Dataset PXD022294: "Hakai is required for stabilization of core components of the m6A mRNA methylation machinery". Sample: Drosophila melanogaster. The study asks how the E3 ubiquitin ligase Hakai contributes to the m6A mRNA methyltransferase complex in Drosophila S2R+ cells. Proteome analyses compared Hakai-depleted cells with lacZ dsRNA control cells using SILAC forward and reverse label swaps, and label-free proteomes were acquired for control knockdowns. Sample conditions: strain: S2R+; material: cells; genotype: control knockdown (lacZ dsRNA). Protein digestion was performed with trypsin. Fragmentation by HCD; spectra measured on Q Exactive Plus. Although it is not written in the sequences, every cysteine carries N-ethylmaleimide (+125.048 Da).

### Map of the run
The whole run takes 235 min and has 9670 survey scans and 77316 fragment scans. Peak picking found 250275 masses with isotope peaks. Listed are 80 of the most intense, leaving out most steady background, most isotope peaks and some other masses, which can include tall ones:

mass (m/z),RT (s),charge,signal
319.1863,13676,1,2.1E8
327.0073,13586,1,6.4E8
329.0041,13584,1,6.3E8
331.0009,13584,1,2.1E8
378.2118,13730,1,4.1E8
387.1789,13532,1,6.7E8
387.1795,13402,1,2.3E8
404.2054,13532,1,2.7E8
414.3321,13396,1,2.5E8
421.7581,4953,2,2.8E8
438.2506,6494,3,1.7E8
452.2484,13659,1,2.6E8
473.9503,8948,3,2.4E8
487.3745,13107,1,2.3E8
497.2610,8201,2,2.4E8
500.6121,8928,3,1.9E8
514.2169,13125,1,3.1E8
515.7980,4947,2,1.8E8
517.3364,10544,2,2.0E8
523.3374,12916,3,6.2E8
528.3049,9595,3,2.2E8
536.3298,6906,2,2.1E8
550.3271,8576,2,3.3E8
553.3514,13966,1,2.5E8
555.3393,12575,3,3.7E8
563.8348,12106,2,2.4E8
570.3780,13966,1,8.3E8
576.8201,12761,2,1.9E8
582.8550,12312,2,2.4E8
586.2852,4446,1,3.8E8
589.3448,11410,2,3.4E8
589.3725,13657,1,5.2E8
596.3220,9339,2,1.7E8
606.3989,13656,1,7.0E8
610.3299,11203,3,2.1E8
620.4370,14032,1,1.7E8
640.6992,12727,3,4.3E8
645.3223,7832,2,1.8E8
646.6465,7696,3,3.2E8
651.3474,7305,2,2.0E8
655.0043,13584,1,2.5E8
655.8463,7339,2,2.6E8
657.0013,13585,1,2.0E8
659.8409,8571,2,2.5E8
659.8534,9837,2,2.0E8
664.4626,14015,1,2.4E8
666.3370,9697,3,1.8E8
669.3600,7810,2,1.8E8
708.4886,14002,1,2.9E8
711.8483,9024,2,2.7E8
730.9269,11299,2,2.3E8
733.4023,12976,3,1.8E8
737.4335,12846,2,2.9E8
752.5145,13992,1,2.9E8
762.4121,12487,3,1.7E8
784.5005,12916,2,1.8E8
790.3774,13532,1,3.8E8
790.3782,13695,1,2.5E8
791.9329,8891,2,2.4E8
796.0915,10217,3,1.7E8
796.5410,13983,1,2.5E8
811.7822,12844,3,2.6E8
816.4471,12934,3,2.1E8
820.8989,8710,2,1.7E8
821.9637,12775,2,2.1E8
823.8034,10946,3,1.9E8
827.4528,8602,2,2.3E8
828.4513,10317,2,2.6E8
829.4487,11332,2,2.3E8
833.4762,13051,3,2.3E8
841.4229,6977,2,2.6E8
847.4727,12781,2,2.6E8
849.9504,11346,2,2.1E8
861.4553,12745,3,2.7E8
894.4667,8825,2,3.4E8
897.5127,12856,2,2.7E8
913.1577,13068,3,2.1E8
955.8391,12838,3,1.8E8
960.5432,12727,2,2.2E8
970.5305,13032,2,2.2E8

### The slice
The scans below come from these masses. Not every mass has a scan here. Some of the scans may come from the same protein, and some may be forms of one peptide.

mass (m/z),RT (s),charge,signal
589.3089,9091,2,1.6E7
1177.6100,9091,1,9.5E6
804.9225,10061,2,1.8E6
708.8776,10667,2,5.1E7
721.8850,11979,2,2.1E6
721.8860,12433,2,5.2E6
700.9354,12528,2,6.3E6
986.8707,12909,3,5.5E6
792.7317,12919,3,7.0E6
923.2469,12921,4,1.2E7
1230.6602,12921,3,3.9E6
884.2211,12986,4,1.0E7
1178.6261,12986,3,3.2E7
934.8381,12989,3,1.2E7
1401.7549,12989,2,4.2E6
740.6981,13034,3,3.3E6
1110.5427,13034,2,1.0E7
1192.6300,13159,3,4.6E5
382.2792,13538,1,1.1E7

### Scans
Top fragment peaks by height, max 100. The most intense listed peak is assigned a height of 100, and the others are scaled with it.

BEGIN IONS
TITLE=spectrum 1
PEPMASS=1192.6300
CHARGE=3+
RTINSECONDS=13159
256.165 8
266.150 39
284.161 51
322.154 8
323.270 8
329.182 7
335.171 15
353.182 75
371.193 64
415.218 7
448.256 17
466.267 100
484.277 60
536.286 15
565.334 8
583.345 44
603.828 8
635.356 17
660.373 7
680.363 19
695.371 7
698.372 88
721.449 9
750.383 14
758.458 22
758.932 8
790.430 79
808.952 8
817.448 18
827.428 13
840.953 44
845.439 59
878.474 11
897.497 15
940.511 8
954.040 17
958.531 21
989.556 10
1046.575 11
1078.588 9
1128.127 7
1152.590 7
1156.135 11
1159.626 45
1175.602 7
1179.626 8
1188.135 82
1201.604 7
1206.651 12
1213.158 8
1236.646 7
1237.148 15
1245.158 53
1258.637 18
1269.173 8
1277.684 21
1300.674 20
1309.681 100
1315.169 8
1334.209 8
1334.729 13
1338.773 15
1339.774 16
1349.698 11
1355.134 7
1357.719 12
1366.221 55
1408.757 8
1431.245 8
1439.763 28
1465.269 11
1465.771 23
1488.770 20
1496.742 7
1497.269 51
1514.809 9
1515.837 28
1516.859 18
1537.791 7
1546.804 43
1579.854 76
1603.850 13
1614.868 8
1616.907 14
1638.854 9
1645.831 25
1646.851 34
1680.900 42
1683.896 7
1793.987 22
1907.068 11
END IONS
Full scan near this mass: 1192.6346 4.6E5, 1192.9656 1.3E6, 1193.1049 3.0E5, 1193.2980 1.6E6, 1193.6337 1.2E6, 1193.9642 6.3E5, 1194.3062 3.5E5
Identified fragments:
256.165,a_2
266.150,b_2-H2O
284.161,b_2
322.154,y_2
329.182,internal-QSI
353.182,b_3-H2O
371.193,b_3
415.218,internal-SIVD
466.267,b_4-H2O
484.277,b_4
536.286,y_4
565.334,b_5-H2O
583.345,b_5
603.828,y_10^2+
635.356,y_5
660.373,y_11^2+
680.363,b_6-H2O
698.372,b_6
750.383,y_6
790.430,y_13^2+
808.952,y_14-CH4SO^2+
817.448,a_7
827.428,b_7-H2O
840.953,y_14^2+
845.439,b_7
878.474,y_7
897.497,y_15^2+
940.511,b_8-H2O
954.040,y_16^2+
958.531,b_8
989.556,y_17^2+
1046.575,y_18^2+
1078.588,y_9
1156.135,y_21-CH4SO^2+
1159.626,y_20^2+
1179.626,y_21-NH3^2+
1188.135,y_21^2+
1201.604,b_10
1206.651,y_10
1213.158,y_22-CH4SO^2+
1236.646,y_22-NH3^2+
1237.148,y_22-NH3^2+ iso1
1245.158,y_22^2+
1258.637,b_11
1277.684,y_23-CH4SO^2+
1300.674,y_23-H2O^2+
1309.681,y_23^2+
1357.719,y_24-NH3^2+
1366.221,y_24^2+
1431.245,y_25-NH3^2+
1439.763,y_25^2+
1465.269,y_26-CH4SO^2+
1465.771,y_12-NH3
1497.269,y_26^2+
1514.809,y_27-CH4SO^2+
1537.791,y_27-H2O^2+
1546.804,y_27^2+
1579.854,y_13
1614.868,y_29-CH4SO^2+
1616.907,y_14-CH4SO
1646.851,y_29^2+
1680.900,y_14
1793.987,y_15
1907.068,y_16
Likeliest peptide: (+42.01)-IQSIVDFIENGPENALLTPYIQSLKDVTIM(+15.99)R, probability 0.85

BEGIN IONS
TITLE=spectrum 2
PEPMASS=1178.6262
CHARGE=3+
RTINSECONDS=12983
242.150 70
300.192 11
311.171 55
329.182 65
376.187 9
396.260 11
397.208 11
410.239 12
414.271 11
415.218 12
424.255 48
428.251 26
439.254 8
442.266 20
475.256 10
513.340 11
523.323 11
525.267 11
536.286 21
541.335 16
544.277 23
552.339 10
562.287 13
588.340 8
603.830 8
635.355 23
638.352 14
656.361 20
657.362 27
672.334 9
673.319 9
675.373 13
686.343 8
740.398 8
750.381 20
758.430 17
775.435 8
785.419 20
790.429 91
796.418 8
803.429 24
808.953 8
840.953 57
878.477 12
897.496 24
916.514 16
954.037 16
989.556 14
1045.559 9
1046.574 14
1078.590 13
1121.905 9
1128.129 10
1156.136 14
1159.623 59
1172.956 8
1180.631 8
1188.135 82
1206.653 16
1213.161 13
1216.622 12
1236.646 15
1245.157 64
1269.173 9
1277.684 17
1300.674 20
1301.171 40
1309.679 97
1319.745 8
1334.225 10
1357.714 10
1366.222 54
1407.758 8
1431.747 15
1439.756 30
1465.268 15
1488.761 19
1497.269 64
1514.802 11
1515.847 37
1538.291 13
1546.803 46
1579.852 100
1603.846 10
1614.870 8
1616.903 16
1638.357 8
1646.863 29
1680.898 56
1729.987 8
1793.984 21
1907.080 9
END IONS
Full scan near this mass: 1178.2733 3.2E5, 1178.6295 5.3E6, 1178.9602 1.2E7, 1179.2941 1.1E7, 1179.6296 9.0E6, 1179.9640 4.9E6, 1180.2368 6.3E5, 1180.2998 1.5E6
Relative to scan 1, this peptide measures about 42.01 Da lighter. The peaks in common include scan 1's y_21^2+, y_22^2+, y_23^2+, y_24^2+, y_25^2+, y_26^2+, y_27^2+ and y_29^2+. Moved by the same mass: that scan's b_2 to 242.150, b_3 to 329.182, b_4 to 442.266, b_5 to 541.335, b_6 to 656.361.
Identified fragments:
242.150,b_2
300.192,internal-SIV
311.171,b_3-H2O
329.182,b_3
376.187,internal-DFI
414.271,a_4
415.218,internal-SIVD
424.255,b_4-H2O
428.251,internal-QSIV
442.266,b_4
475.256,internal-IVDF
513.340,a_5
523.323,b_5-H2O
525.267,internal-PENAL
536.286,y_4
541.335,b_5
603.830,y_10^2+
635.355,y_5
638.352,b_6-H2O
656.361,b_6
750.381,y_6
758.430,y_13-CH4SO^2+
775.435,a_7
785.419,b_7-H2O
790.429,y_13^2+
803.429,b_7
808.953,y_14-CH4SO^2+
840.953,y_14^2+
878.477,y_7
897.496,y_15^2+
916.514,b_8
954.037,y_16^2+
989.556,y_17^2+
1045.559,b_9
1046.574,y_18^2+
1078.590,y_9
1156.136,y_21-CH4SO^2+
1159.623,y_20^2+
1172.956,precursor-NH3^3+
1188.135,y_21^2+
1206.653,y_10
1213.161,y_22-CH4SO^2+
1216.622,b_11
1236.646,y_22-NH3^2+
1245.157,y_22^2+
1277.684,y_23-CH4SO^2+
1300.674,y_23-H2O^2+
1301.171,y_23-NH3^2+
1309.679,y_23^2+
1319.745,y_11
1334.225,y_24-CH4SO^2+
1357.714,y_24-NH3^2+
1366.222,y_24^2+
1407.758,y_25-CH4SO^2+
1439.756,y_25^2+
1465.268,y_26-CH4SO^2+
1488.761,y_26-NH3^2+
1497.269,y_26^2+
1514.802,y_27-CH4SO^2+
1515.847,y_13-CH4SO
1538.291,y_27-NH3^2+
1546.803,y_27^2+
1579.852,y_13
1614.870,y_29-CH4SO^2+
1616.903,y_14-CH4SO
1638.357,y_29-NH3^2+
1646.863,y_29^2+
1680.898,y_14
1729.987,y_15-CH4SO
1793.984,y_15
1907.080,y_16
Likeliest peptide: IQSIVDFIENGPENALLTPYIQSLKDVTIM(+15.99)R, probability 0.99

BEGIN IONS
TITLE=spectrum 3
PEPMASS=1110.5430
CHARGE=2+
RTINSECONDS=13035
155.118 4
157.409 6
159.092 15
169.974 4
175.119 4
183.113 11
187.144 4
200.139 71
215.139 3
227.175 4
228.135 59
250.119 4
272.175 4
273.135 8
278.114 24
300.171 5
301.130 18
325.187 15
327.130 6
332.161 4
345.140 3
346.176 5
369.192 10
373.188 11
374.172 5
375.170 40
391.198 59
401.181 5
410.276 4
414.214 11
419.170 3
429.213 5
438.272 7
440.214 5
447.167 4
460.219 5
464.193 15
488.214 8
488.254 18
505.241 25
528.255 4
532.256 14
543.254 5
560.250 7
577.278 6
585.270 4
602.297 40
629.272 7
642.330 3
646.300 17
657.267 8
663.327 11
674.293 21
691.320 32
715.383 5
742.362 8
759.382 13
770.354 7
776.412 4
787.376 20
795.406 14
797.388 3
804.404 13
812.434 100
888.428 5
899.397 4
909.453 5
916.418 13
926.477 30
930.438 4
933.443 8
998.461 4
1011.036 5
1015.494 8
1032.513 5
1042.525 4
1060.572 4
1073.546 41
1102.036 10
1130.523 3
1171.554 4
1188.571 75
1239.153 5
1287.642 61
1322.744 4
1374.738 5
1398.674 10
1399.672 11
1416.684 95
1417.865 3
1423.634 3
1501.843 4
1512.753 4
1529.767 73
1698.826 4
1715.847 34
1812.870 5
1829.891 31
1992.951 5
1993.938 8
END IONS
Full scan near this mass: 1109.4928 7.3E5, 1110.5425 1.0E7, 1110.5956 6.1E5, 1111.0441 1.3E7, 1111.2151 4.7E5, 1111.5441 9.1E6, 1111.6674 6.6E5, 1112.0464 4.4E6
Identified fragments:
159.092,W immonium
200.139,a_2
228.135,b_2
250.119,internal-YN-CO
272.175,internal-WL-CO
273.135,internal-NW-CO
278.114,internal-YN
300.171,internal-WL
301.130,internal-NW
325.187,internal-NPL
373.188,b_3-H2O
374.172,b_3-NH3
375.170,y_2
391.198,b_3
414.214,internal-NWL
429.213,internal-WLE
438.272,internal-PLNL
464.193,internal-YNW
488.214,b_4-NH3
488.254,y_3
505.241,b_4
543.254,internal-NWLE
577.278,internal-LYNW
585.270,y_4-NH3
602.297,y_4
663.327,a_5
674.293,b_5-NH3
691.320,b_5
715.383,y_5
776.412,a_6
787.376,b_6-NH3
795.406,y_6-NH3
804.404,b_6
812.434,y_6
909.453,y_7-NH3
916.418,b_7-NH3
926.477,y_7
933.443,b_7
1015.494,b_8-NH3
1032.513,b_8
1073.546,y_8
1102.036,precursor-NH3^2+
1130.523,b_9-NH3
1171.554,y_9-NH3
1188.571,y_9
1287.642,y_10
1398.674,y_11-H2O
1399.672,y_11-H2O iso1
1416.684,y_11
1512.753,y_12-NH3
1529.767,y_12
1698.826,y_13-NH3
1715.847,y_13
1812.870,y_14-NH3
1829.891,y_14
1992.951,y_15
1993.938,y_15 iso1
Likeliest peptide: NLYNWLEVDFNPLNLCK, probability 0.99

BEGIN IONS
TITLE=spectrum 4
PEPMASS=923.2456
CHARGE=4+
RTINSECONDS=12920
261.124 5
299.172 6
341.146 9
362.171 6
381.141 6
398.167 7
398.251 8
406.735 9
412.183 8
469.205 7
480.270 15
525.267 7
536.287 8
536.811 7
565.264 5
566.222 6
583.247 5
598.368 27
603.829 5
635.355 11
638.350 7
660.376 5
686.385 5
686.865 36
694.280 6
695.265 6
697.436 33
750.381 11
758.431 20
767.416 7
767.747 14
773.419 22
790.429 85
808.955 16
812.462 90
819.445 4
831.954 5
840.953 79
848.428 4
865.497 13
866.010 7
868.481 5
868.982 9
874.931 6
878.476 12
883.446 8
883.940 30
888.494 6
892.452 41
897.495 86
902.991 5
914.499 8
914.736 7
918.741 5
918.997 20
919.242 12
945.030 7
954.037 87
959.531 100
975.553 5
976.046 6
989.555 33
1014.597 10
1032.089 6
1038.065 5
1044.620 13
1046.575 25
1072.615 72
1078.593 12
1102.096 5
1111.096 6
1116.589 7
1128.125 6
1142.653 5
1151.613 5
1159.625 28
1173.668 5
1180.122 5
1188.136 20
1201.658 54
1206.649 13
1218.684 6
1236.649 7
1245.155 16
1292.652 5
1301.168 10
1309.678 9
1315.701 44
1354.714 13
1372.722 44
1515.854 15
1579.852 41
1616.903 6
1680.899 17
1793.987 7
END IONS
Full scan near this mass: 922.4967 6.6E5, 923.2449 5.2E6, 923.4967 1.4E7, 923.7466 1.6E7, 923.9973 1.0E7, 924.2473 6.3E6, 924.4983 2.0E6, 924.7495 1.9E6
Compared with scan 2, this peptide measures about 156.10 Da heavier. The peaks in common include scan 2's y_15^2+, y_16^2+, y_17^2+, y_18^2+, y_20^2+, y_21^2+, y_22^2+ and y_23^2+. Moved by the same mass: scan 2's b_2 to 398.251 (b_3 here), b_4 to 598.368 (b_5 here), b_5 to 697.436 (b_6 here), b_6 to 812.462 (b_7 here), b_7 to 959.531 (b_8 here).
Identified fragments:
261.124,internal-PY
299.172,internal-NAL
341.146,internal-PEN
362.171,internal-VDF
398.167,internal-ENGP
398.251,b_3
406.735,b_7^2+
412.183,internal-PENA
480.270,b_8^2+
525.267,internal-PENAL
536.287,y_4
536.811,b_9^2+
598.368,b_5
603.829,y_10^2+
635.355,y_5
638.350,internal-PENALL
660.376,y_11^2+
686.385,y_6-CH4SO
686.865,b_12^2+
697.436,b_6
750.381,y_6
758.431,y_13-CH4SO^2+
773.419,y_20^3+
790.429,y_13^2+
808.955,y_14-CH4SO^2+
812.462,b_7
831.954,y_14-H2O^2+
840.953,y_14^2+
848.428,b_15-NH3^2+
865.497,y_15-CH4SO^2+
878.476,y_7
883.446,b_16-H2O^2+
883.940,b_16-NH3^2+
888.494,y_15-H2O^2+
892.452,b_16^2+
897.495,y_15^2+
918.741,precursor-H2O^4+
945.030,y_16-H2O^2+
954.037,y_16^2+
959.531,b_8
989.555,y_17^2+
1014.597,y_9-CH4SO
1038.065,y_18-NH3^2+
1044.620,a_9
1046.575,y_18^2+
1072.615,b_9
1078.593,y_9
1102.096,y_19-H2O^2+
1111.096,y_19^2+
1142.653,y_10-CH4SO
1159.625,y_20^2+
1173.668,a_10
1188.136,y_21^2+
1201.658,b_10
1206.649,y_10
1236.649,y_22-NH3^2+
1245.155,y_22^2+
1301.168,y_23-NH3^2+
1309.678,y_23^2+
1315.701,b_11
1354.714,b_12-H2O
1372.722,b_12
1515.854,y_13-CH4SO
1579.852,y_13
1616.903,y_14-CH4SO
1680.899,y_14
1793.987,y_15
Likeliest peptide: RIQSIVDFIENGPENALLTPYIQSLKDVTIM(+15.99)R, probability 0.99

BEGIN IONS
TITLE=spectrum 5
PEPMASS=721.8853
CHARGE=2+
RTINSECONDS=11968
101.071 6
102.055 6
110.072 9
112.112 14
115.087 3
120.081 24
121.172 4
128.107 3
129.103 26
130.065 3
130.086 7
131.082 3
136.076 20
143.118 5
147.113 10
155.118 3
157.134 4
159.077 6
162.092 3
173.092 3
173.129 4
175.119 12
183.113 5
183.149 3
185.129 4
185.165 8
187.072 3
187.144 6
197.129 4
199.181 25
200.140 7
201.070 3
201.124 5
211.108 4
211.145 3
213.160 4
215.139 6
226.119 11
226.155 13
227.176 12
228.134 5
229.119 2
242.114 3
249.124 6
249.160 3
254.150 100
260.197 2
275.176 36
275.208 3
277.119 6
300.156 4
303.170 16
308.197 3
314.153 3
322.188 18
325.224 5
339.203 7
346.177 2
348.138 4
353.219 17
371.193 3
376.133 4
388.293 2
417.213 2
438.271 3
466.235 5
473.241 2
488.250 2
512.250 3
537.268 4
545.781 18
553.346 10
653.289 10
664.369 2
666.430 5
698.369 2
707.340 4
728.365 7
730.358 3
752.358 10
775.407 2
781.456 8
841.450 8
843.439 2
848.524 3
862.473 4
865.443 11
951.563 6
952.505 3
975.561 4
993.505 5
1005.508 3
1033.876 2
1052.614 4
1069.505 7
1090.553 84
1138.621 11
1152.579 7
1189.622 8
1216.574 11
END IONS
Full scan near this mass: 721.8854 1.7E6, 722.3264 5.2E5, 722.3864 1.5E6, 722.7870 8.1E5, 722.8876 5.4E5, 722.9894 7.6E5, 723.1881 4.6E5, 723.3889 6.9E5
Identified fragments:
101.071,Q immonium
102.055,E immonium
112.112,a_1
120.081,F immonium
175.119,y_1
185.165,internal-LV-CO
197.129,internal-VP
213.160,internal-LV
226.119,internal-PQ
226.155,a_2
254.150,b_2
322.188,y_2
325.224,a_3
339.203,internal-PQL
353.219,b_3
438.271,internal-VPQL
488.250,y_8-H2O^2+
537.268,y_9-NH3^2+
545.781,y_9^2+
653.289,y_5
752.358,y_6
865.443,y_7
993.505,y_8
1090.553,y_9
1189.622,y_10
Likeliest peptide: (+26.02)-LNVPQLVSEDFR, probability 0.85

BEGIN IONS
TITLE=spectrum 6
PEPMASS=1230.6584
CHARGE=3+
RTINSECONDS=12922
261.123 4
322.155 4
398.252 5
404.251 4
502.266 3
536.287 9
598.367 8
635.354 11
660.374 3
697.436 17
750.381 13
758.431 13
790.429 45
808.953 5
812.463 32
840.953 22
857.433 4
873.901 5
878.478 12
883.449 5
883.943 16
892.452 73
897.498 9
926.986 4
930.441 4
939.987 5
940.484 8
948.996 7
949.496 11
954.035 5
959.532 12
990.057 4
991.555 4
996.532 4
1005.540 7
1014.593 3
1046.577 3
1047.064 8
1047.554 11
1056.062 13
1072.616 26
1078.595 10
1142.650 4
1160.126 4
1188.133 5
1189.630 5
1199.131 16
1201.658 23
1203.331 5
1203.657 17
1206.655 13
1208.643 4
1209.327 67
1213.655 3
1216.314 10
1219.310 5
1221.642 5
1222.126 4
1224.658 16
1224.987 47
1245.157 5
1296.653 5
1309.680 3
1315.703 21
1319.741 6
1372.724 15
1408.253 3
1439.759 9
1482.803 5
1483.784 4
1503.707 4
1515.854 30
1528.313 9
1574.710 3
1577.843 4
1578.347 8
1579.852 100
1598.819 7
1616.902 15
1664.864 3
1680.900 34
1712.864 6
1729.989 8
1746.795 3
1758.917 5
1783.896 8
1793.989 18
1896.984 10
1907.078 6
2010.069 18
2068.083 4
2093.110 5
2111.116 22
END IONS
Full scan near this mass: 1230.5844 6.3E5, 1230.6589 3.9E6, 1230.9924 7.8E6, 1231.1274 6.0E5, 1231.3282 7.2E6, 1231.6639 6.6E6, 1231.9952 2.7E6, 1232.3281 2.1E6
Same neutral mass as scan 4, in a different charge state and at about the same time. Shared peaks include that scan's y_14^2+, y_15, y_15^2+, y_16^2+, y_18^2+, y_21^2+, y_22^2+ and y_23^2+.
Identified fragments:
261.123,internal-PY
322.155,y_2
398.252,b_3
502.266,internal-PYIQ
536.287,y_4
598.367,b_5
635.354,y_5
660.374,y_11^2+
697.436,b_6
750.381,y_6
758.431,y_13-CH4SO^2+
790.429,y_13^2+
808.953,y_14-CH4SO^2+
812.463,b_7
840.953,y_14^2+
878.478,y_7
883.449,b_16-H2O^2+
883.943,b_16-NH3^2+
892.452,b_16^2+
897.498,y_15^2+
939.987,b_17-H2O^2+
940.484,b_17-NH3^2+
948.996,b_17^2+
949.496,b_17^2+ iso1
954.035,y_16^2+
959.532,b_8
991.555,y_8
996.532,b_18-H2O^2+
1005.540,b_18^2+
1014.593,y_9-CH4SO
1046.577,y_18^2+
1047.064,b_19-H2O^2+
1047.554,b_19-NH3^2+
1056.062,b_19^2+
1072.616,b_9
1078.595,y_9
1142.650,y_10-CH4SO
1188.133,y_21^2+
1189.630,y_10-NH3
1201.658,b_10
1206.655,y_10
1209.327,precursor-CH4SO^3+
1224.658,precursor-H2O^3+
1224.987,precursor-NH3^3+
1245.157,y_22^2+
1309.680,y_23^2+
1315.703,b_11
1319.741,y_11
1372.724,b_12
1439.759,y_25^2+
1482.803,y_12
1515.854,y_13-CH4SO
1528.313,b_27^2+
1577.843,b_28^2+
1578.347,b_28^2+ iso1
1579.852,y_13
1598.819,b_14
1616.902,y_14-CH4SO
1680.900,y_14
1712.864,b_15
1729.989,y_15-CH4SO
1758.917,y_31-NH3^2+
1783.896,b_16
1793.989,y_15
1896.984,b_17
1907.078,y_16
2010.069,b_18
2093.110,b_19-H2O
2111.116,b_19
Likeliest peptide: RIQSIVDFIENGPENALLTPYIQSLKDVTIM(+15.99)R, probability 0.99

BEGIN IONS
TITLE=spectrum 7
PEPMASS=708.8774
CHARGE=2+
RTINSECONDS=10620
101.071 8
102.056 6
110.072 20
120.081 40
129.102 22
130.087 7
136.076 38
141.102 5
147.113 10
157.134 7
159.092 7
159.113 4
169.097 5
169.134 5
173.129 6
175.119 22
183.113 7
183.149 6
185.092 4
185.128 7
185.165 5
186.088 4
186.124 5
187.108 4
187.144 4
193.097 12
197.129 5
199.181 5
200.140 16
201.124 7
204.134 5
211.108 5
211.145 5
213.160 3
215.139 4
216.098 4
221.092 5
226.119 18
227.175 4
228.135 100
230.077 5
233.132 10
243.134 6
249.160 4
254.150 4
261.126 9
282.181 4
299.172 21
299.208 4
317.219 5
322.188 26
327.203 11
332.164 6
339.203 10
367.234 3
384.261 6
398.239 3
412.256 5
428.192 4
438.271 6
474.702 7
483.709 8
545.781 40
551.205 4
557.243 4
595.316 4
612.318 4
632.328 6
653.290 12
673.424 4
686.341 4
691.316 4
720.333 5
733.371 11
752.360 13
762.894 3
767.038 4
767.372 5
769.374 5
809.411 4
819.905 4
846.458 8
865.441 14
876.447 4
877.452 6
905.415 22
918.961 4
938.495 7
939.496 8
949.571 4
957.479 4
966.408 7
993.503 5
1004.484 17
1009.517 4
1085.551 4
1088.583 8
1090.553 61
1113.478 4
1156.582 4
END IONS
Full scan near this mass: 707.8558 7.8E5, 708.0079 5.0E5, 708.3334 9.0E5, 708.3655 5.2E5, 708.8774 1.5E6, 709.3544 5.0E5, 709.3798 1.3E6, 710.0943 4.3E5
Compared with scan 5, this peptide measures about 26.02 Da lighter. The peaks in common include scan 5's y_1, y_2, y_5, y_6, y_7, y_8, y_9 and y_9^2+. Moved by the same mass: scan 5's b_2 to 228.135, b_3 to 327.203.
Identified fragments:
101.071,Q immonium
102.056,E immonium
120.081,F immonium
175.119,y_1
200.140,a_2
211.108,b_2-NH3
228.135,b_2
299.208,a_3
322.188,y_2
327.203,b_3
339.203,internal-PQL
438.271,internal-VPQL
545.781,y_9^2+
595.316,y_10^2+
653.290,y_5
752.360,y_6
865.441,y_7
993.503,y_8
1090.553,y_9
Likeliest peptide: LNVPQLVSEDFR, probability 0.99

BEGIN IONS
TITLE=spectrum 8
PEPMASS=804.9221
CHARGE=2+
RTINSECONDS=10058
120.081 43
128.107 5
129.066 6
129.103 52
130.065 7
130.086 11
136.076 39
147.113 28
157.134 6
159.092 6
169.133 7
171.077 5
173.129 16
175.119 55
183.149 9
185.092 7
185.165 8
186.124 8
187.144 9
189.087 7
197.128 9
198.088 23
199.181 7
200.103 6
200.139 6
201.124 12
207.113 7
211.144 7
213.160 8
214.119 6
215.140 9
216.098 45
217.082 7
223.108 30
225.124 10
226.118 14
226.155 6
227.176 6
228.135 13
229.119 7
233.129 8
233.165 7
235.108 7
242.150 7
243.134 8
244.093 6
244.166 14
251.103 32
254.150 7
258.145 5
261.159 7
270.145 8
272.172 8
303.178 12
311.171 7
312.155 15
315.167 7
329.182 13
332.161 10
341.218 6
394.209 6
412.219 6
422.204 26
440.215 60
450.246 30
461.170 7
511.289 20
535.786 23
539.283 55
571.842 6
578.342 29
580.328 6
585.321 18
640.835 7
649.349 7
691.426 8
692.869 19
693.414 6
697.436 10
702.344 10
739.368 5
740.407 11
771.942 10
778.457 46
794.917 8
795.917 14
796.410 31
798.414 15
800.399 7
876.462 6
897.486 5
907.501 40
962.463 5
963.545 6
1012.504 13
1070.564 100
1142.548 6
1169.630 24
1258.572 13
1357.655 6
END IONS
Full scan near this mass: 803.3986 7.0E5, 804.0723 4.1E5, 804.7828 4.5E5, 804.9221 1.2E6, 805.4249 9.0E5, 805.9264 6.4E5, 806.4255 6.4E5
Identified fragments:
120.081,F immonium
136.076,Y immonium
173.129,internal-IS-CO
175.119,y_1
189.087,internal-ES-CO
197.128,a_2
198.088,internal-SQ-H2O
200.139,internal-QV-CO
201.124,internal-IS
207.113,b_2-H2O
216.098,internal-SQ
217.082,internal-ES
225.124,b_2
228.135,internal-QV
303.178,y_2
311.171,internal-ISQ-H2O
312.155,b_3
315.167,internal-SQV
329.182,internal-ISQ
412.219,a_4
422.204,b_4-H2O
440.215,b_4
450.246,y_3
511.289,a_5
535.786,y_8^2+
539.283,b_5
578.342,y_4
585.321,y_9^2+
640.835,y_10-NH3^2+
649.349,y_10^2+
691.426,y_5
692.869,y_11^2+
702.344,b_6
740.407,y_12-H2O^2+
778.457,y_6
795.917,precursor-H2O^2+
796.410,precursor-NH3^2+
907.501,y_7
1070.564,y_8
1169.630,y_9
Likeliest peptide: (-17.03)-QISQVYESIKFQR, probability 0.99

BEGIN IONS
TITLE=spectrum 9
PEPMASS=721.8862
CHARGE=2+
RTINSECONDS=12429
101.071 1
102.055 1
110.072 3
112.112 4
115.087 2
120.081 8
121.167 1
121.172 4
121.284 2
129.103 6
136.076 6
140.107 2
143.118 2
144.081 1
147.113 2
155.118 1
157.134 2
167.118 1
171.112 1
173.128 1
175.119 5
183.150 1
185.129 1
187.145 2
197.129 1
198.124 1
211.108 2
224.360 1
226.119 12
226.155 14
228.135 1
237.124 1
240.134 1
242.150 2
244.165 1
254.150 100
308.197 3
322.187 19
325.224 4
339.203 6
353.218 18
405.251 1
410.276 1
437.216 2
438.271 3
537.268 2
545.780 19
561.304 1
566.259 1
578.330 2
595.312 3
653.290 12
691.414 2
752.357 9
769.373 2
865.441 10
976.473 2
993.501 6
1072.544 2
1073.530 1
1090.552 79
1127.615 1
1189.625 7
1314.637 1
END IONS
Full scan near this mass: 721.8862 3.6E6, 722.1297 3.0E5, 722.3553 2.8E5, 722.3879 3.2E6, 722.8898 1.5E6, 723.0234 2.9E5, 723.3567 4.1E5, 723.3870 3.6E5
Same precursor as scan 5, but 8 min later. Recurring here: scan 5's y_2, y_5, y_6, y_7, y_8, y_9, y_9^2+ and y_10.
Identified fragments:
101.071,Q immonium
102.055,E immonium
112.112,a_1
120.081,F immonium
140.107,b_1
175.119,y_1
197.129,internal-VP
198.124,internal-PQ-CO
226.119,internal-PQ
226.155,a_2
237.124,b_2-NH3
242.150,internal-QL
254.150,b_2
322.187,y_2
325.224,a_3
339.203,internal-PQL
353.218,b_3
437.216,y_3
438.271,internal-VPQL
537.268,y_9-NH3^2+
545.780,y_9^2+
561.304,b_5-NH3
566.259,y_4
578.330,b_5
595.312,y_10^2+
653.290,y_5
691.414,b_6
752.357,y_6
865.441,y_7
976.473,y_8-NH3
993.501,y_8
1072.544,y_9-H2O
1073.530,y_9-NH3
1090.552,y_9
1189.625,y_10
Likeliest peptide: (+26.02)-LNVPQLVSEDFR, probability 0.85

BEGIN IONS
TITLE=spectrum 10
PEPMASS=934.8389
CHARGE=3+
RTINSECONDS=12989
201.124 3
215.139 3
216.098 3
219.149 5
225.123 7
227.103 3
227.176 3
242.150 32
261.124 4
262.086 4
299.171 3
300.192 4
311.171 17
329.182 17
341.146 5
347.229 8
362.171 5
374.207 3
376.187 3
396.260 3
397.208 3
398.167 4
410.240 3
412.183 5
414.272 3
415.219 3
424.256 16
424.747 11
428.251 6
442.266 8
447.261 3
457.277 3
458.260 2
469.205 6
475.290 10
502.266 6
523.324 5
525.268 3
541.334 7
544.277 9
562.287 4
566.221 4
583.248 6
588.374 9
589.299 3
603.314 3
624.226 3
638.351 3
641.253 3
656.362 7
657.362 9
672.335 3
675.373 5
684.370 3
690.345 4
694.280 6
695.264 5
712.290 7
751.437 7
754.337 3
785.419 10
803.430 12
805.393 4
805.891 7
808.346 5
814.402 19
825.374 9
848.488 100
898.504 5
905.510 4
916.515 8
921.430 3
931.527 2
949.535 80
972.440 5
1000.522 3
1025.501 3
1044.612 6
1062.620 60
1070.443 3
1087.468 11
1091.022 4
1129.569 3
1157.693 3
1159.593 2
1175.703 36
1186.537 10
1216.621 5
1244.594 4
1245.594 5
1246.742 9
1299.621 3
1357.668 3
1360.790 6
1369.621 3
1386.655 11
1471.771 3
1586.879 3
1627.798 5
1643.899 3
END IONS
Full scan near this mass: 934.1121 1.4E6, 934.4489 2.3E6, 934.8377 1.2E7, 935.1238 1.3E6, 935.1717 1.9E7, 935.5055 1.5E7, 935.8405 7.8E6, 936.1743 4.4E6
Relative to scan 2, this peptide measures about 731.36 Da lighter. Recurring here: that scan's b_2, b_3, b_4, b_5, b_6, b_7, b_8 and b_11. Shifted by that mass, divided by the ion's charge: scan 2's y_9 to 347.229 (y_3 here), y_10 to 475.290 (y_4 here), y_11 to 588.374 (y_5 here), y_13 to 848.488 (y_7 here), y_13^2+ to 424.747 (y_7^2+ here).
Identified fragments:
201.124,internal-SI
215.139,internal-LT
216.098,internal-QS
225.123,b_2-NH3
227.103,internal-PE
227.176,internal-LL
242.150,b_2
261.124,internal-PY
299.171,internal-NAL
300.192,internal-SIV
311.171,b_3-H2O
329.182,b_3
341.146,internal-PEN
347.229,y_3
362.171,internal-VDF
374.207,internal-PYI
376.187,internal-DFI
398.167,internal-ENGP
412.183,internal-PENA
414.272,a_4
415.219,internal-SIVD
424.256,b_4-H2O
424.747,y_7^2+
428.251,internal-QSIV
442.266,b_4
457.277,y_4-H2O
458.260,y_4-NH3
475.290,y_4
502.266,internal-PYIQ
523.324,b_5-H2O
525.268,internal-PENAL
541.334,b_5
588.374,y_5
589.299,internal-PYIQS
638.351,b_6-H2O
656.362,b_6
751.437,y_6
785.419,b_7-H2O
803.430,b_7
848.488,y_7
898.504,b_8-H2O
916.515,b_8
931.527,y_8-H2O
949.535,y_8
1044.612,y_9-H2O
1062.620,y_9
1157.693,y_10-H2O
1159.593,b_10
1175.703,y_10
1216.621,b_11
1246.742,y_11
1360.790,y_12
1586.879,y_14
1627.798,b_15
1643.899,y_15
Likeliest peptide: IQSIVDFIENGPENALLTPYIQSLK, probability 0.99

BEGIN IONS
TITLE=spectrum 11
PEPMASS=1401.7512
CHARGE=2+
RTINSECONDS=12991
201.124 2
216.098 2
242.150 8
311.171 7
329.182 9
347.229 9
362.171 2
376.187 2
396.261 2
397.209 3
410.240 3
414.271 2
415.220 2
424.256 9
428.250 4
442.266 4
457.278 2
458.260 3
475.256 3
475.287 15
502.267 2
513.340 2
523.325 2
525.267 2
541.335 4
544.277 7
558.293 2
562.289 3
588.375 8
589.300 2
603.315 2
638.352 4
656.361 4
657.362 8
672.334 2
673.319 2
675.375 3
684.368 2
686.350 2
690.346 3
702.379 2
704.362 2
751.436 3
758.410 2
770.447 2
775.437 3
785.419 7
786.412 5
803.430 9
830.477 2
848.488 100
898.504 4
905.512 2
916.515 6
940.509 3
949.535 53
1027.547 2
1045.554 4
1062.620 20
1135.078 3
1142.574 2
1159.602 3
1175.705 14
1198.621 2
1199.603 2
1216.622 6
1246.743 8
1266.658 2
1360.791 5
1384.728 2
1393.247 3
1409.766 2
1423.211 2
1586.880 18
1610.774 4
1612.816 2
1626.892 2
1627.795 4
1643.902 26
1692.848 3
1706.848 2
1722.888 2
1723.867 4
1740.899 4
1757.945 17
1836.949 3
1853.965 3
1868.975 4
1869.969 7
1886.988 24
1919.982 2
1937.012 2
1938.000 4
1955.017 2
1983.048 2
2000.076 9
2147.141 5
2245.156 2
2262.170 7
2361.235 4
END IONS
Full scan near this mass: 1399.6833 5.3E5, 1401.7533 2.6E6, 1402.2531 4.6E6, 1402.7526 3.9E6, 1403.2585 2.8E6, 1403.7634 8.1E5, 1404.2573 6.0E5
Same neutral mass as scan 10, at another charge and at about the same time. The peaks in common include scan 10's y_7, y_8, y_9, y_10, y_11, y_12, y_14 and y_15.
Identified fragments:
201.124,internal-SI
216.098,internal-QS
242.150,b_2
311.171,b_3-H2O
329.182,b_3
347.229,y_3
362.171,internal-VDF
376.187,internal-DFI
414.271,a_4
415.220,internal-SIVD
424.256,b_4-H2O
428.250,internal-QSIV
442.266,b_4
457.278,y_4-H2O
458.260,y_4-NH3
475.256,internal-IVDF
475.287,y_4
502.267,internal-PYIQ
513.340,a_5
523.325,b_5-H2O
525.267,internal-PENAL
541.335,b_5
588.375,y_5
589.300,internal-PYIQS
638.352,b_6-H2O
656.361,b_6
702.379,internal-PYIQSL
751.436,y_6
775.437,a_7
785.419,b_7-H2O
803.430,b_7
830.477,y_7-H2O
848.488,y_7
898.504,b_8-H2O
916.515,b_8
949.535,y_8
1027.547,b_9-H2O
1045.554,b_9
1062.620,y_9
1142.574,b_10-NH3
1159.602,b_10
1175.705,y_10
1198.621,b_11-H2O
1199.603,b_11-NH3
1216.622,b_11
1246.743,y_11
1360.791,y_12
1393.247,precursor-NH3^2+
1586.880,y_14
1610.774,b_15-NH3
1627.795,b_15
1643.902,y_15
1723.867,b_16-NH3
1757.945,y_16
1836.949,b_17-NH3
1853.965,b_17
1868.975,y_17-H2O
1869.969,y_17-NH3
1886.988,y_17
1937.012,b_18-H2O
1938.000,b_18-NH3
1955.017,b_18
1983.048,y_18-NH3
2000.076,y_18
2147.141,y_19
2245.156,y_20-NH3
2262.170,y_20
2361.235,y_21
Likeliest peptide: IQSIVDFIENGPENALLTPYIQSLK, probability 0.99

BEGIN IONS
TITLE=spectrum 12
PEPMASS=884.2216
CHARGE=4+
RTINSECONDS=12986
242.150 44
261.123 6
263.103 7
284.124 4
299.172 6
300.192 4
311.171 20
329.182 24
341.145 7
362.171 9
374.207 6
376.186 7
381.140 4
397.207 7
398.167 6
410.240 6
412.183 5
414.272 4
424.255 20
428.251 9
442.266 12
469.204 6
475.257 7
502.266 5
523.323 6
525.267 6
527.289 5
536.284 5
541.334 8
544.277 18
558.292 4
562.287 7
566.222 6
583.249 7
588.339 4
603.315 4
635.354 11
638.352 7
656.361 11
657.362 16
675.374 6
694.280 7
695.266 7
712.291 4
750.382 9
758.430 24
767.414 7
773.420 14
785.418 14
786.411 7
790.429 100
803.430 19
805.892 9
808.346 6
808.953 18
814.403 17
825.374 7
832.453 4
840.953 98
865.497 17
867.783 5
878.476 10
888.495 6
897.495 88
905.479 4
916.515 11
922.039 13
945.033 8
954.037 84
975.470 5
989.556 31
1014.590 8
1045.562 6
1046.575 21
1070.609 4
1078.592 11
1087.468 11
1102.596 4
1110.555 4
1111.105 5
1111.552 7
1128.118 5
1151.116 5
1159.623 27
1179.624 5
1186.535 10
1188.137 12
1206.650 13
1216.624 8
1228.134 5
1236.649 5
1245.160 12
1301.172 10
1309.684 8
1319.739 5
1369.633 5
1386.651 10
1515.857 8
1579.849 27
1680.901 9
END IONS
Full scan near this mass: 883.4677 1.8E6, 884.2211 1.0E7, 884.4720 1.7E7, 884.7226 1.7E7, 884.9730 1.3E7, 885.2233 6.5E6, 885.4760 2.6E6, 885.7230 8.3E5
Same neutral mass as scan 2, in a different charge state and at about the same time. Recurring here: scan 2's y_15^2+, y_16^2+, y_17^2+, y_18^2+, y_20^2+, y_21^2+, y_22^2+ and y_23^2+.
Identified fragments:
242.150,b_2
261.123,internal-PY
263.103,internal-DF
284.124,internal-GPE
299.172,internal-NAL
300.192,internal-SIV
311.171,b_3-H2O
329.182,b_3
341.145,internal-PEN
362.171,internal-VDF
374.207,internal-PYI
376.186,internal-DFI
398.167,internal-ENGP
412.183,internal-PENA
414.272,a_4
424.255,b_4-H2O
428.251,internal-QSIV
442.266,b_4
475.257,internal-IVDF
502.266,internal-PYIQ
523.323,b_5-H2O
525.267,internal-PENAL
527.289,y_13^3+
536.284,y_4
541.334,b_5
635.354,y_5
638.352,b_6-H2O
656.361,b_6
750.382,y_6
758.430,y_13-CH4SO^2+
773.420,y_20^3+
785.418,b_7-H2O
786.411,b_7-NH3
790.429,y_13^2+
803.430,b_7
808.953,y_14-CH4SO^2+
840.953,y_14^2+
865.497,y_15-CH4SO^2+
878.476,y_7
888.495,y_15-H2O^2+
897.495,y_15^2+
916.515,b_8
922.039,y_16-CH4SO^2+
945.033,y_16-H2O^2+
954.037,y_16^2+
989.556,y_17^2+
1014.590,y_9-CH4SO
1045.562,b_9
1046.575,y_18^2+
1078.592,y_9
1111.105,y_19^2+
1151.116,y_20-NH3^2+
1159.623,y_20^2+
1179.624,y_21-NH3^2+
1188.137,y_21^2+
1206.650,y_10
1216.624,b_11
1236.649,y_22-NH3^2+
1245.160,y_22^2+
1301.172,y_23-NH3^2+
1309.684,y_23^2+
1319.739,y_11
1515.857,y_13-CH4SO
1579.849,y_13
1680.901,y_14
Likeliest peptide: IQSIVDFIENGPENALLTPYIQSLKDVTIM(+15.99)R, probability 0.99

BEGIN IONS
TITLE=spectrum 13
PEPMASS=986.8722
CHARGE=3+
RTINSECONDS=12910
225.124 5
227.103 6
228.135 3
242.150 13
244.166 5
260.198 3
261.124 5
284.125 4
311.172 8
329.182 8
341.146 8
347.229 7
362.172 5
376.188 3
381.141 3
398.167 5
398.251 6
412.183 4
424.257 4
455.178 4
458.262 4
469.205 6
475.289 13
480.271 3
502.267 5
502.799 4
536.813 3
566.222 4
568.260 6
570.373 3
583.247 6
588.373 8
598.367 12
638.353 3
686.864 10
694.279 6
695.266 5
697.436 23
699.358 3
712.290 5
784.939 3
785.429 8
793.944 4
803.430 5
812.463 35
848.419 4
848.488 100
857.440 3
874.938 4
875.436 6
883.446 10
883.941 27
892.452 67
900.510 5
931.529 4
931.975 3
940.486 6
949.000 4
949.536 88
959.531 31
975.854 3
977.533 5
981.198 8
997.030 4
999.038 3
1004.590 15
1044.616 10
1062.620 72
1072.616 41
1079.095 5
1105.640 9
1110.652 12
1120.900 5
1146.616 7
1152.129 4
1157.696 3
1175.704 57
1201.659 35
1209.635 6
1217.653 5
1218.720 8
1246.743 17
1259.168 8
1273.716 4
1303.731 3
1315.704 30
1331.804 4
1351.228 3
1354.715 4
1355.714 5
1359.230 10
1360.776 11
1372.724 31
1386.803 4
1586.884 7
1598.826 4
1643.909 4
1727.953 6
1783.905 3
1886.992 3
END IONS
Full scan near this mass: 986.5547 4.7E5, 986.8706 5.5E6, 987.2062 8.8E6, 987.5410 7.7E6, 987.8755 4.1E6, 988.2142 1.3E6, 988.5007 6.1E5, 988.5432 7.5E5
Relative to scan 10, the neutral mass is about 156.10 Da heavier. Shared peaks include scan 10's y_7, y_8, y_9, y_10, y_11, y_12, y_14 and y_15. Moved by the same mass: that scan's b_2 to 398.251 (b_3 here), b_4 to 598.367 (b_5 here), b_5 to 697.436 (b_6 here), b_6 to 812.463 (b_7 here), b_7 to 959.531 (b_8 here).
Identified fragments:
227.103,internal-PE
242.150,internal-IQ
260.198,y_2
261.124,internal-PY
284.125,internal-GPE
311.172,internal-IQS-H2O
329.182,internal-IQS
341.146,internal-PEN
347.229,y_3
362.172,internal-VDF
376.188,internal-DFI
398.167,internal-ENGP
398.251,b_3
412.183,internal-PENA
458.262,y_4-NH3
475.289,y_4
480.271,b_8^2+
502.267,internal-PYIQ
536.813,b_9^2+
570.373,a_5
588.373,y_5
598.367,b_5
638.353,internal-PENALL
686.864,b_12^2+
697.436,b_6
784.939,y_14-H2O^2+
785.429,y_14-NH3^2+
793.944,y_14^2+
812.463,b_7
848.419,b_15-NH3^2+
848.488,y_7
883.446,b_16-H2O^2+
883.941,b_16-NH3^2+
892.452,b_16^2+
931.529,y_8-H2O
940.486,b_17-NH3^2+
949.000,b_17^2+
949.536,y_8
959.531,b_8
981.198,precursor-NH3^3+
997.030,b_18-NH3^2+
1044.616,y_9-H2O
1062.620,y_9
1072.616,b_9
1157.696,y_10-H2O
1175.704,y_10
1201.659,b_10
1246.743,y_11
1315.704,b_11
1354.715,b_12-H2O
1355.714,b_12-H2O iso1
1360.776,y_12
1372.724,b_12
1586.884,y_14
1598.826,b_14
1643.909,y_15
1783.905,b_16
1886.992,y_17
Likeliest peptide: RIQSIVDFIENGPENALLTPYIQSLK, probability 0.99

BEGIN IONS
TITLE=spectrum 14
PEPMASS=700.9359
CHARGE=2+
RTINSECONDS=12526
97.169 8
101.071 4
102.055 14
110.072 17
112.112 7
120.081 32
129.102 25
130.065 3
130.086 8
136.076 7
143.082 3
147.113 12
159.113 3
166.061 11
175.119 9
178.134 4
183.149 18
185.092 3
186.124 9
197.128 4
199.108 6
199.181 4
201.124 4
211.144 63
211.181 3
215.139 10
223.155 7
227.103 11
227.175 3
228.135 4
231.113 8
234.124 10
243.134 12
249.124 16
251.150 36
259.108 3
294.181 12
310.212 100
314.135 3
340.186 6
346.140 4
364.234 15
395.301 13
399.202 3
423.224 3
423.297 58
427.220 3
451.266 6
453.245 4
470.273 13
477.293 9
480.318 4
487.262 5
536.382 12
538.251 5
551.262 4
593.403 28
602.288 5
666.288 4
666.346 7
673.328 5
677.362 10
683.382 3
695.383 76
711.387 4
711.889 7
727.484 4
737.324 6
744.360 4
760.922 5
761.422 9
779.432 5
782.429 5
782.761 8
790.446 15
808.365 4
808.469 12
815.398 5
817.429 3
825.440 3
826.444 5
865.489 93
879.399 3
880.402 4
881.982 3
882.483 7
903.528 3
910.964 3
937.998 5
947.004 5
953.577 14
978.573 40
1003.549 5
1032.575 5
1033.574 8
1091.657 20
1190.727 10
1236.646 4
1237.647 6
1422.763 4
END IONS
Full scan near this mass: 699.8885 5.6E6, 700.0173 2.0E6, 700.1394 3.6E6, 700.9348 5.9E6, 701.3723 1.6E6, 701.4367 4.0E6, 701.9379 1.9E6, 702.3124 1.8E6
Identified fragments:
101.071,Q immonium
112.112,a_1
175.119,y_1
183.149,a_2
199.108,internal-PT
199.181,internal-LL-CO
211.144,b_2
227.175,internal-LL
310.212,b_3
395.301,a_4
423.297,b_4
453.245,y_4-NH3
470.273,y_4
536.382,b_5
593.403,b_6
695.383,y_6
808.469,y_7
865.489,y_8
978.573,y_9
1091.657,y_10
1190.727,y_11
Likeliest peptide: (+26.02)-LAVLLGLPQPPTR, probability 0.90

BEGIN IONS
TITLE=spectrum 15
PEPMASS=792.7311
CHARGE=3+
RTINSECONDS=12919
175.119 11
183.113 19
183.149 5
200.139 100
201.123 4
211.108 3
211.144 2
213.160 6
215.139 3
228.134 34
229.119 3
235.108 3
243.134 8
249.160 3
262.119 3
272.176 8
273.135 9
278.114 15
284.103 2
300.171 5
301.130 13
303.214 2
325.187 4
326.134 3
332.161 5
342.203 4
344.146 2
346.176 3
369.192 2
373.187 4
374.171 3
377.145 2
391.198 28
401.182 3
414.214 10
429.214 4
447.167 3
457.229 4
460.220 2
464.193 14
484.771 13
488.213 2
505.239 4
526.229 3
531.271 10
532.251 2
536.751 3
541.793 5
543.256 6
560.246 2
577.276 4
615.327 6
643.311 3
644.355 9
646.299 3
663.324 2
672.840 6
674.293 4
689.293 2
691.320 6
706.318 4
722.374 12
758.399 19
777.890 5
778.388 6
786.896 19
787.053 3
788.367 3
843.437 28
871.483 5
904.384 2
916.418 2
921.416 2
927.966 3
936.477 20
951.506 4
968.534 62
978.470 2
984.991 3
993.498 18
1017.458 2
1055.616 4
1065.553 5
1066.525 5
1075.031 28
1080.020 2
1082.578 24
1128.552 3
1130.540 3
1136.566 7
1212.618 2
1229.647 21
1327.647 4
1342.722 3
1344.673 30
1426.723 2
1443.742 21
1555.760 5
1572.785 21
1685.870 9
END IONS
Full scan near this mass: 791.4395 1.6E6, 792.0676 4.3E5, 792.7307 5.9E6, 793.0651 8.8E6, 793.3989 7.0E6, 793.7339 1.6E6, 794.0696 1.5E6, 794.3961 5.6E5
Relative to scan 3, the neutral mass is about 156.10 Da heavier. The peaks in common include scan 3's b_2, b_3, b_4 and b_5. Shifted by that mass: scan 3's y_2 to 531.271 (y_3 here), y_3 to 644.355 (y_4 here), y_4 to 758.399 (y_5 here), y_5 to 871.483 (y_6 here), y_6 to 968.534 (y_7 here).
Identified fragments:
175.119,y_1
183.149,internal-PL-CO
200.139,a_2
201.123,internal-EV-CO
211.108,b_2-NH3
211.144,internal-PL
215.139,internal-LE-CO
228.134,b_2
229.119,internal-EV
243.134,internal-LE
262.119,internal-FN
272.176,internal-WL-CO
273.135,internal-NW-CO
278.114,internal-YN
300.171,internal-WL
301.130,internal-NW
303.214,y_2
325.187,internal-NPL
326.134,internal-EVD-H2O
342.203,internal-LEV
344.146,internal-EVD
373.187,b_3-H2O
374.171,b_3-NH3
377.145,internal-DFN
391.198,b_3
414.214,internal-NWL
429.214,internal-WLE
457.229,internal-LEVD
464.193,internal-YNW
484.771,y_7^2+
488.213,b_4-NH3
505.239,b_4
531.271,y_3
541.793,y_8^2+
543.256,internal-NWLE
577.276,internal-LYNW
615.327,y_9^2+
644.355,y_4
663.324,a_5
672.840,y_10^2+
674.293,b_5-NH3
691.320,b_5
722.374,y_11^2+
758.399,y_5
777.890,y_12-H2O^2+
778.388,y_12-NH3^2+
786.896,y_12^2+
787.053,precursor-NH3^3+
843.437,y_13^2+
871.483,y_6
916.418,b_7-NH3
927.966,y_14-NH3^2+
936.477,y_14^2+
951.506,y_7-NH3
968.534,y_7
984.991,y_15-NH3^2+
993.498,y_15^2+
1065.553,y_8-NH3
1066.525,y_16-NH3^2+
1075.031,y_16^2+
1082.578,y_8
1212.618,y_9-NH3
1229.647,y_9
1327.647,y_10-NH3
1344.673,y_10
1426.723,y_11-NH3
1443.742,y_11
1555.760,y_12-NH3
1572.785,y_12
1685.870,y_13
Likeliest peptide: NLYNWLEVDFNPLNLCKR, probability 0.99

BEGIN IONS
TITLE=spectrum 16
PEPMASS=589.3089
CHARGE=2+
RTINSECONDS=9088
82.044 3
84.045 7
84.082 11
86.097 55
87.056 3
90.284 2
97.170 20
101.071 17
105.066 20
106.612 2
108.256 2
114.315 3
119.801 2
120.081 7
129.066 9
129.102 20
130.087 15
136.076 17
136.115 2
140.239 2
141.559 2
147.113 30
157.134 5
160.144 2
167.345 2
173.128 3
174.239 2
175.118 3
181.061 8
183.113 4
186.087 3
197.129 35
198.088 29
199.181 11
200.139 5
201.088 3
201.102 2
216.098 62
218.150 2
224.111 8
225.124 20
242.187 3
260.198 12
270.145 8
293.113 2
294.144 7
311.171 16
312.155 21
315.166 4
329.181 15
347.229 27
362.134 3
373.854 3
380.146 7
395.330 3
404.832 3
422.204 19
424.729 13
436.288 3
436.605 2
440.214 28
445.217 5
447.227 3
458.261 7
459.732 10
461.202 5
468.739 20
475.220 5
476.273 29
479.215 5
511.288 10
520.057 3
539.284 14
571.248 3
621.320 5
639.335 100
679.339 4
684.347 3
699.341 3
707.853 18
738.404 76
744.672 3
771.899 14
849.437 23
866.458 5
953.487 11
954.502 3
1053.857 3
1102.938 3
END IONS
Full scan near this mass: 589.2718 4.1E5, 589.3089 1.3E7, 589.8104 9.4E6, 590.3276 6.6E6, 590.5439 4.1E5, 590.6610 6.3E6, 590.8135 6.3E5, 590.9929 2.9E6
Relative to scan 8, the neutral mass is about 431.23 Da lighter. Shared peaks include that scan's b_2, b_3, b_4 and b_5. Moved by the same mass: that scan's y_4 to 147.113 (y_1 here), y_5 to 260.198 (y_2 here), y_6 to 347.229 (y_3 here), y_7 to 476.273 (y_4 here), y_8 to 639.335 (y_5 here).
Identified fragments:
84.045,a_1
84.082,K-NH3 immonium
86.097,L/I immonium
101.071,Q immonium
129.102,y_1-H2O
130.087,y_1-NH3
136.076,Y immonium
147.113,y_1
197.129,a_2
198.088,internal-SQ-H2O
216.098,internal-SQ
225.124,b_2
242.187,y_2-H2O
260.198,y_2
293.113,internal-YE
294.144,b_3-H2O
311.171,internal-ISQ-H2O
312.155,b_3
315.166,internal-SQV
329.181,internal-ISQ
347.229,y_3
362.134,internal-YES-H2O
380.146,internal-YES
422.204,b_4-H2O
424.729,y_7-H2O^2+
440.214,b_4
458.261,y_4-H2O
468.739,y_8-NH3^2+
476.273,y_4
479.215,internal-VYES
511.288,a_5
539.284,b_5
621.320,y_5-H2O
639.335,y_5
738.404,y_6
849.437,y_7-NH3
866.458,y_7
953.487,y_8
Likeliest peptide: (-17.03)-QISQVYESIK, probability 0.99

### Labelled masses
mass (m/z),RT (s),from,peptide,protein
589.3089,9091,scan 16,(-17.03)-QISQVYESIK,eIF3a
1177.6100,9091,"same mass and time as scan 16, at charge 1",(-17.03)-QISQVYESIK,eIF3a
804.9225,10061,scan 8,(-17.03)-QISQVYESIKFQR,eIF3a
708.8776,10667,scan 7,LNVPQLVSEDFR,eIF3a
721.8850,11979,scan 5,(+26.02)-LNVPQLVSEDFR,eIF3a
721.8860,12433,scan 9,(+26.02)-LNVPQLVSEDFR,eIF3a
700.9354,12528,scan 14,(+26.02)-LAVLLGLPQPPTR,eIF3a
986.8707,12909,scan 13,RIQSIVDFIENGPENALLTPYIQSLK,eIF3a
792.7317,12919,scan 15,NLYNWLEVDFNPLNLCKR,eIF3a
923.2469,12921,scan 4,RIQSIVDFIENGPENALLTPYIQSLKDVTIM(+15.99)R,eIF3a
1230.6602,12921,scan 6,RIQSIVDFIENGPENALLTPYIQSLKDVTIM(+15.99)R,eIF3a
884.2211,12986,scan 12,IQSIVDFIENGPENALLTPYIQSLKDVTIM(+15.99)R,eIF3a
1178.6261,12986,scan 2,IQSIVDFIENGPENALLTPYIQSLKDVTIM(+15.99)R,eIF3a
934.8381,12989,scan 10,IQSIVDFIENGPENALLTPYIQSLK,eIF3a
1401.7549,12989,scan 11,IQSIVDFIENGPENALLTPYIQSLK,eIF3a
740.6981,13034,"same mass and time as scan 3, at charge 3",NLYNWLEVDFNPLNLCK,eIF3a
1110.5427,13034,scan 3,NLYNWLEVDFNPLNLCK,eIF3a
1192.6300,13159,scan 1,(+42.01)-IQSIVDFIENGPENALLTPYIQSLKDVTIM(+15.99)R,eIF3a
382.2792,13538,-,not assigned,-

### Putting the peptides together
- Scans 1, 2, 3, 4, 5, 6, 7, 8, 9, 10, 11, 12, 13, 14, 15 and 16: 10 peptides of Eukaryotic translation initiation factor 3 subunit A (eIF3a, Q9VN25). These scans cover residues 359-371, 381-441 and 445-457 of its 1140 residues.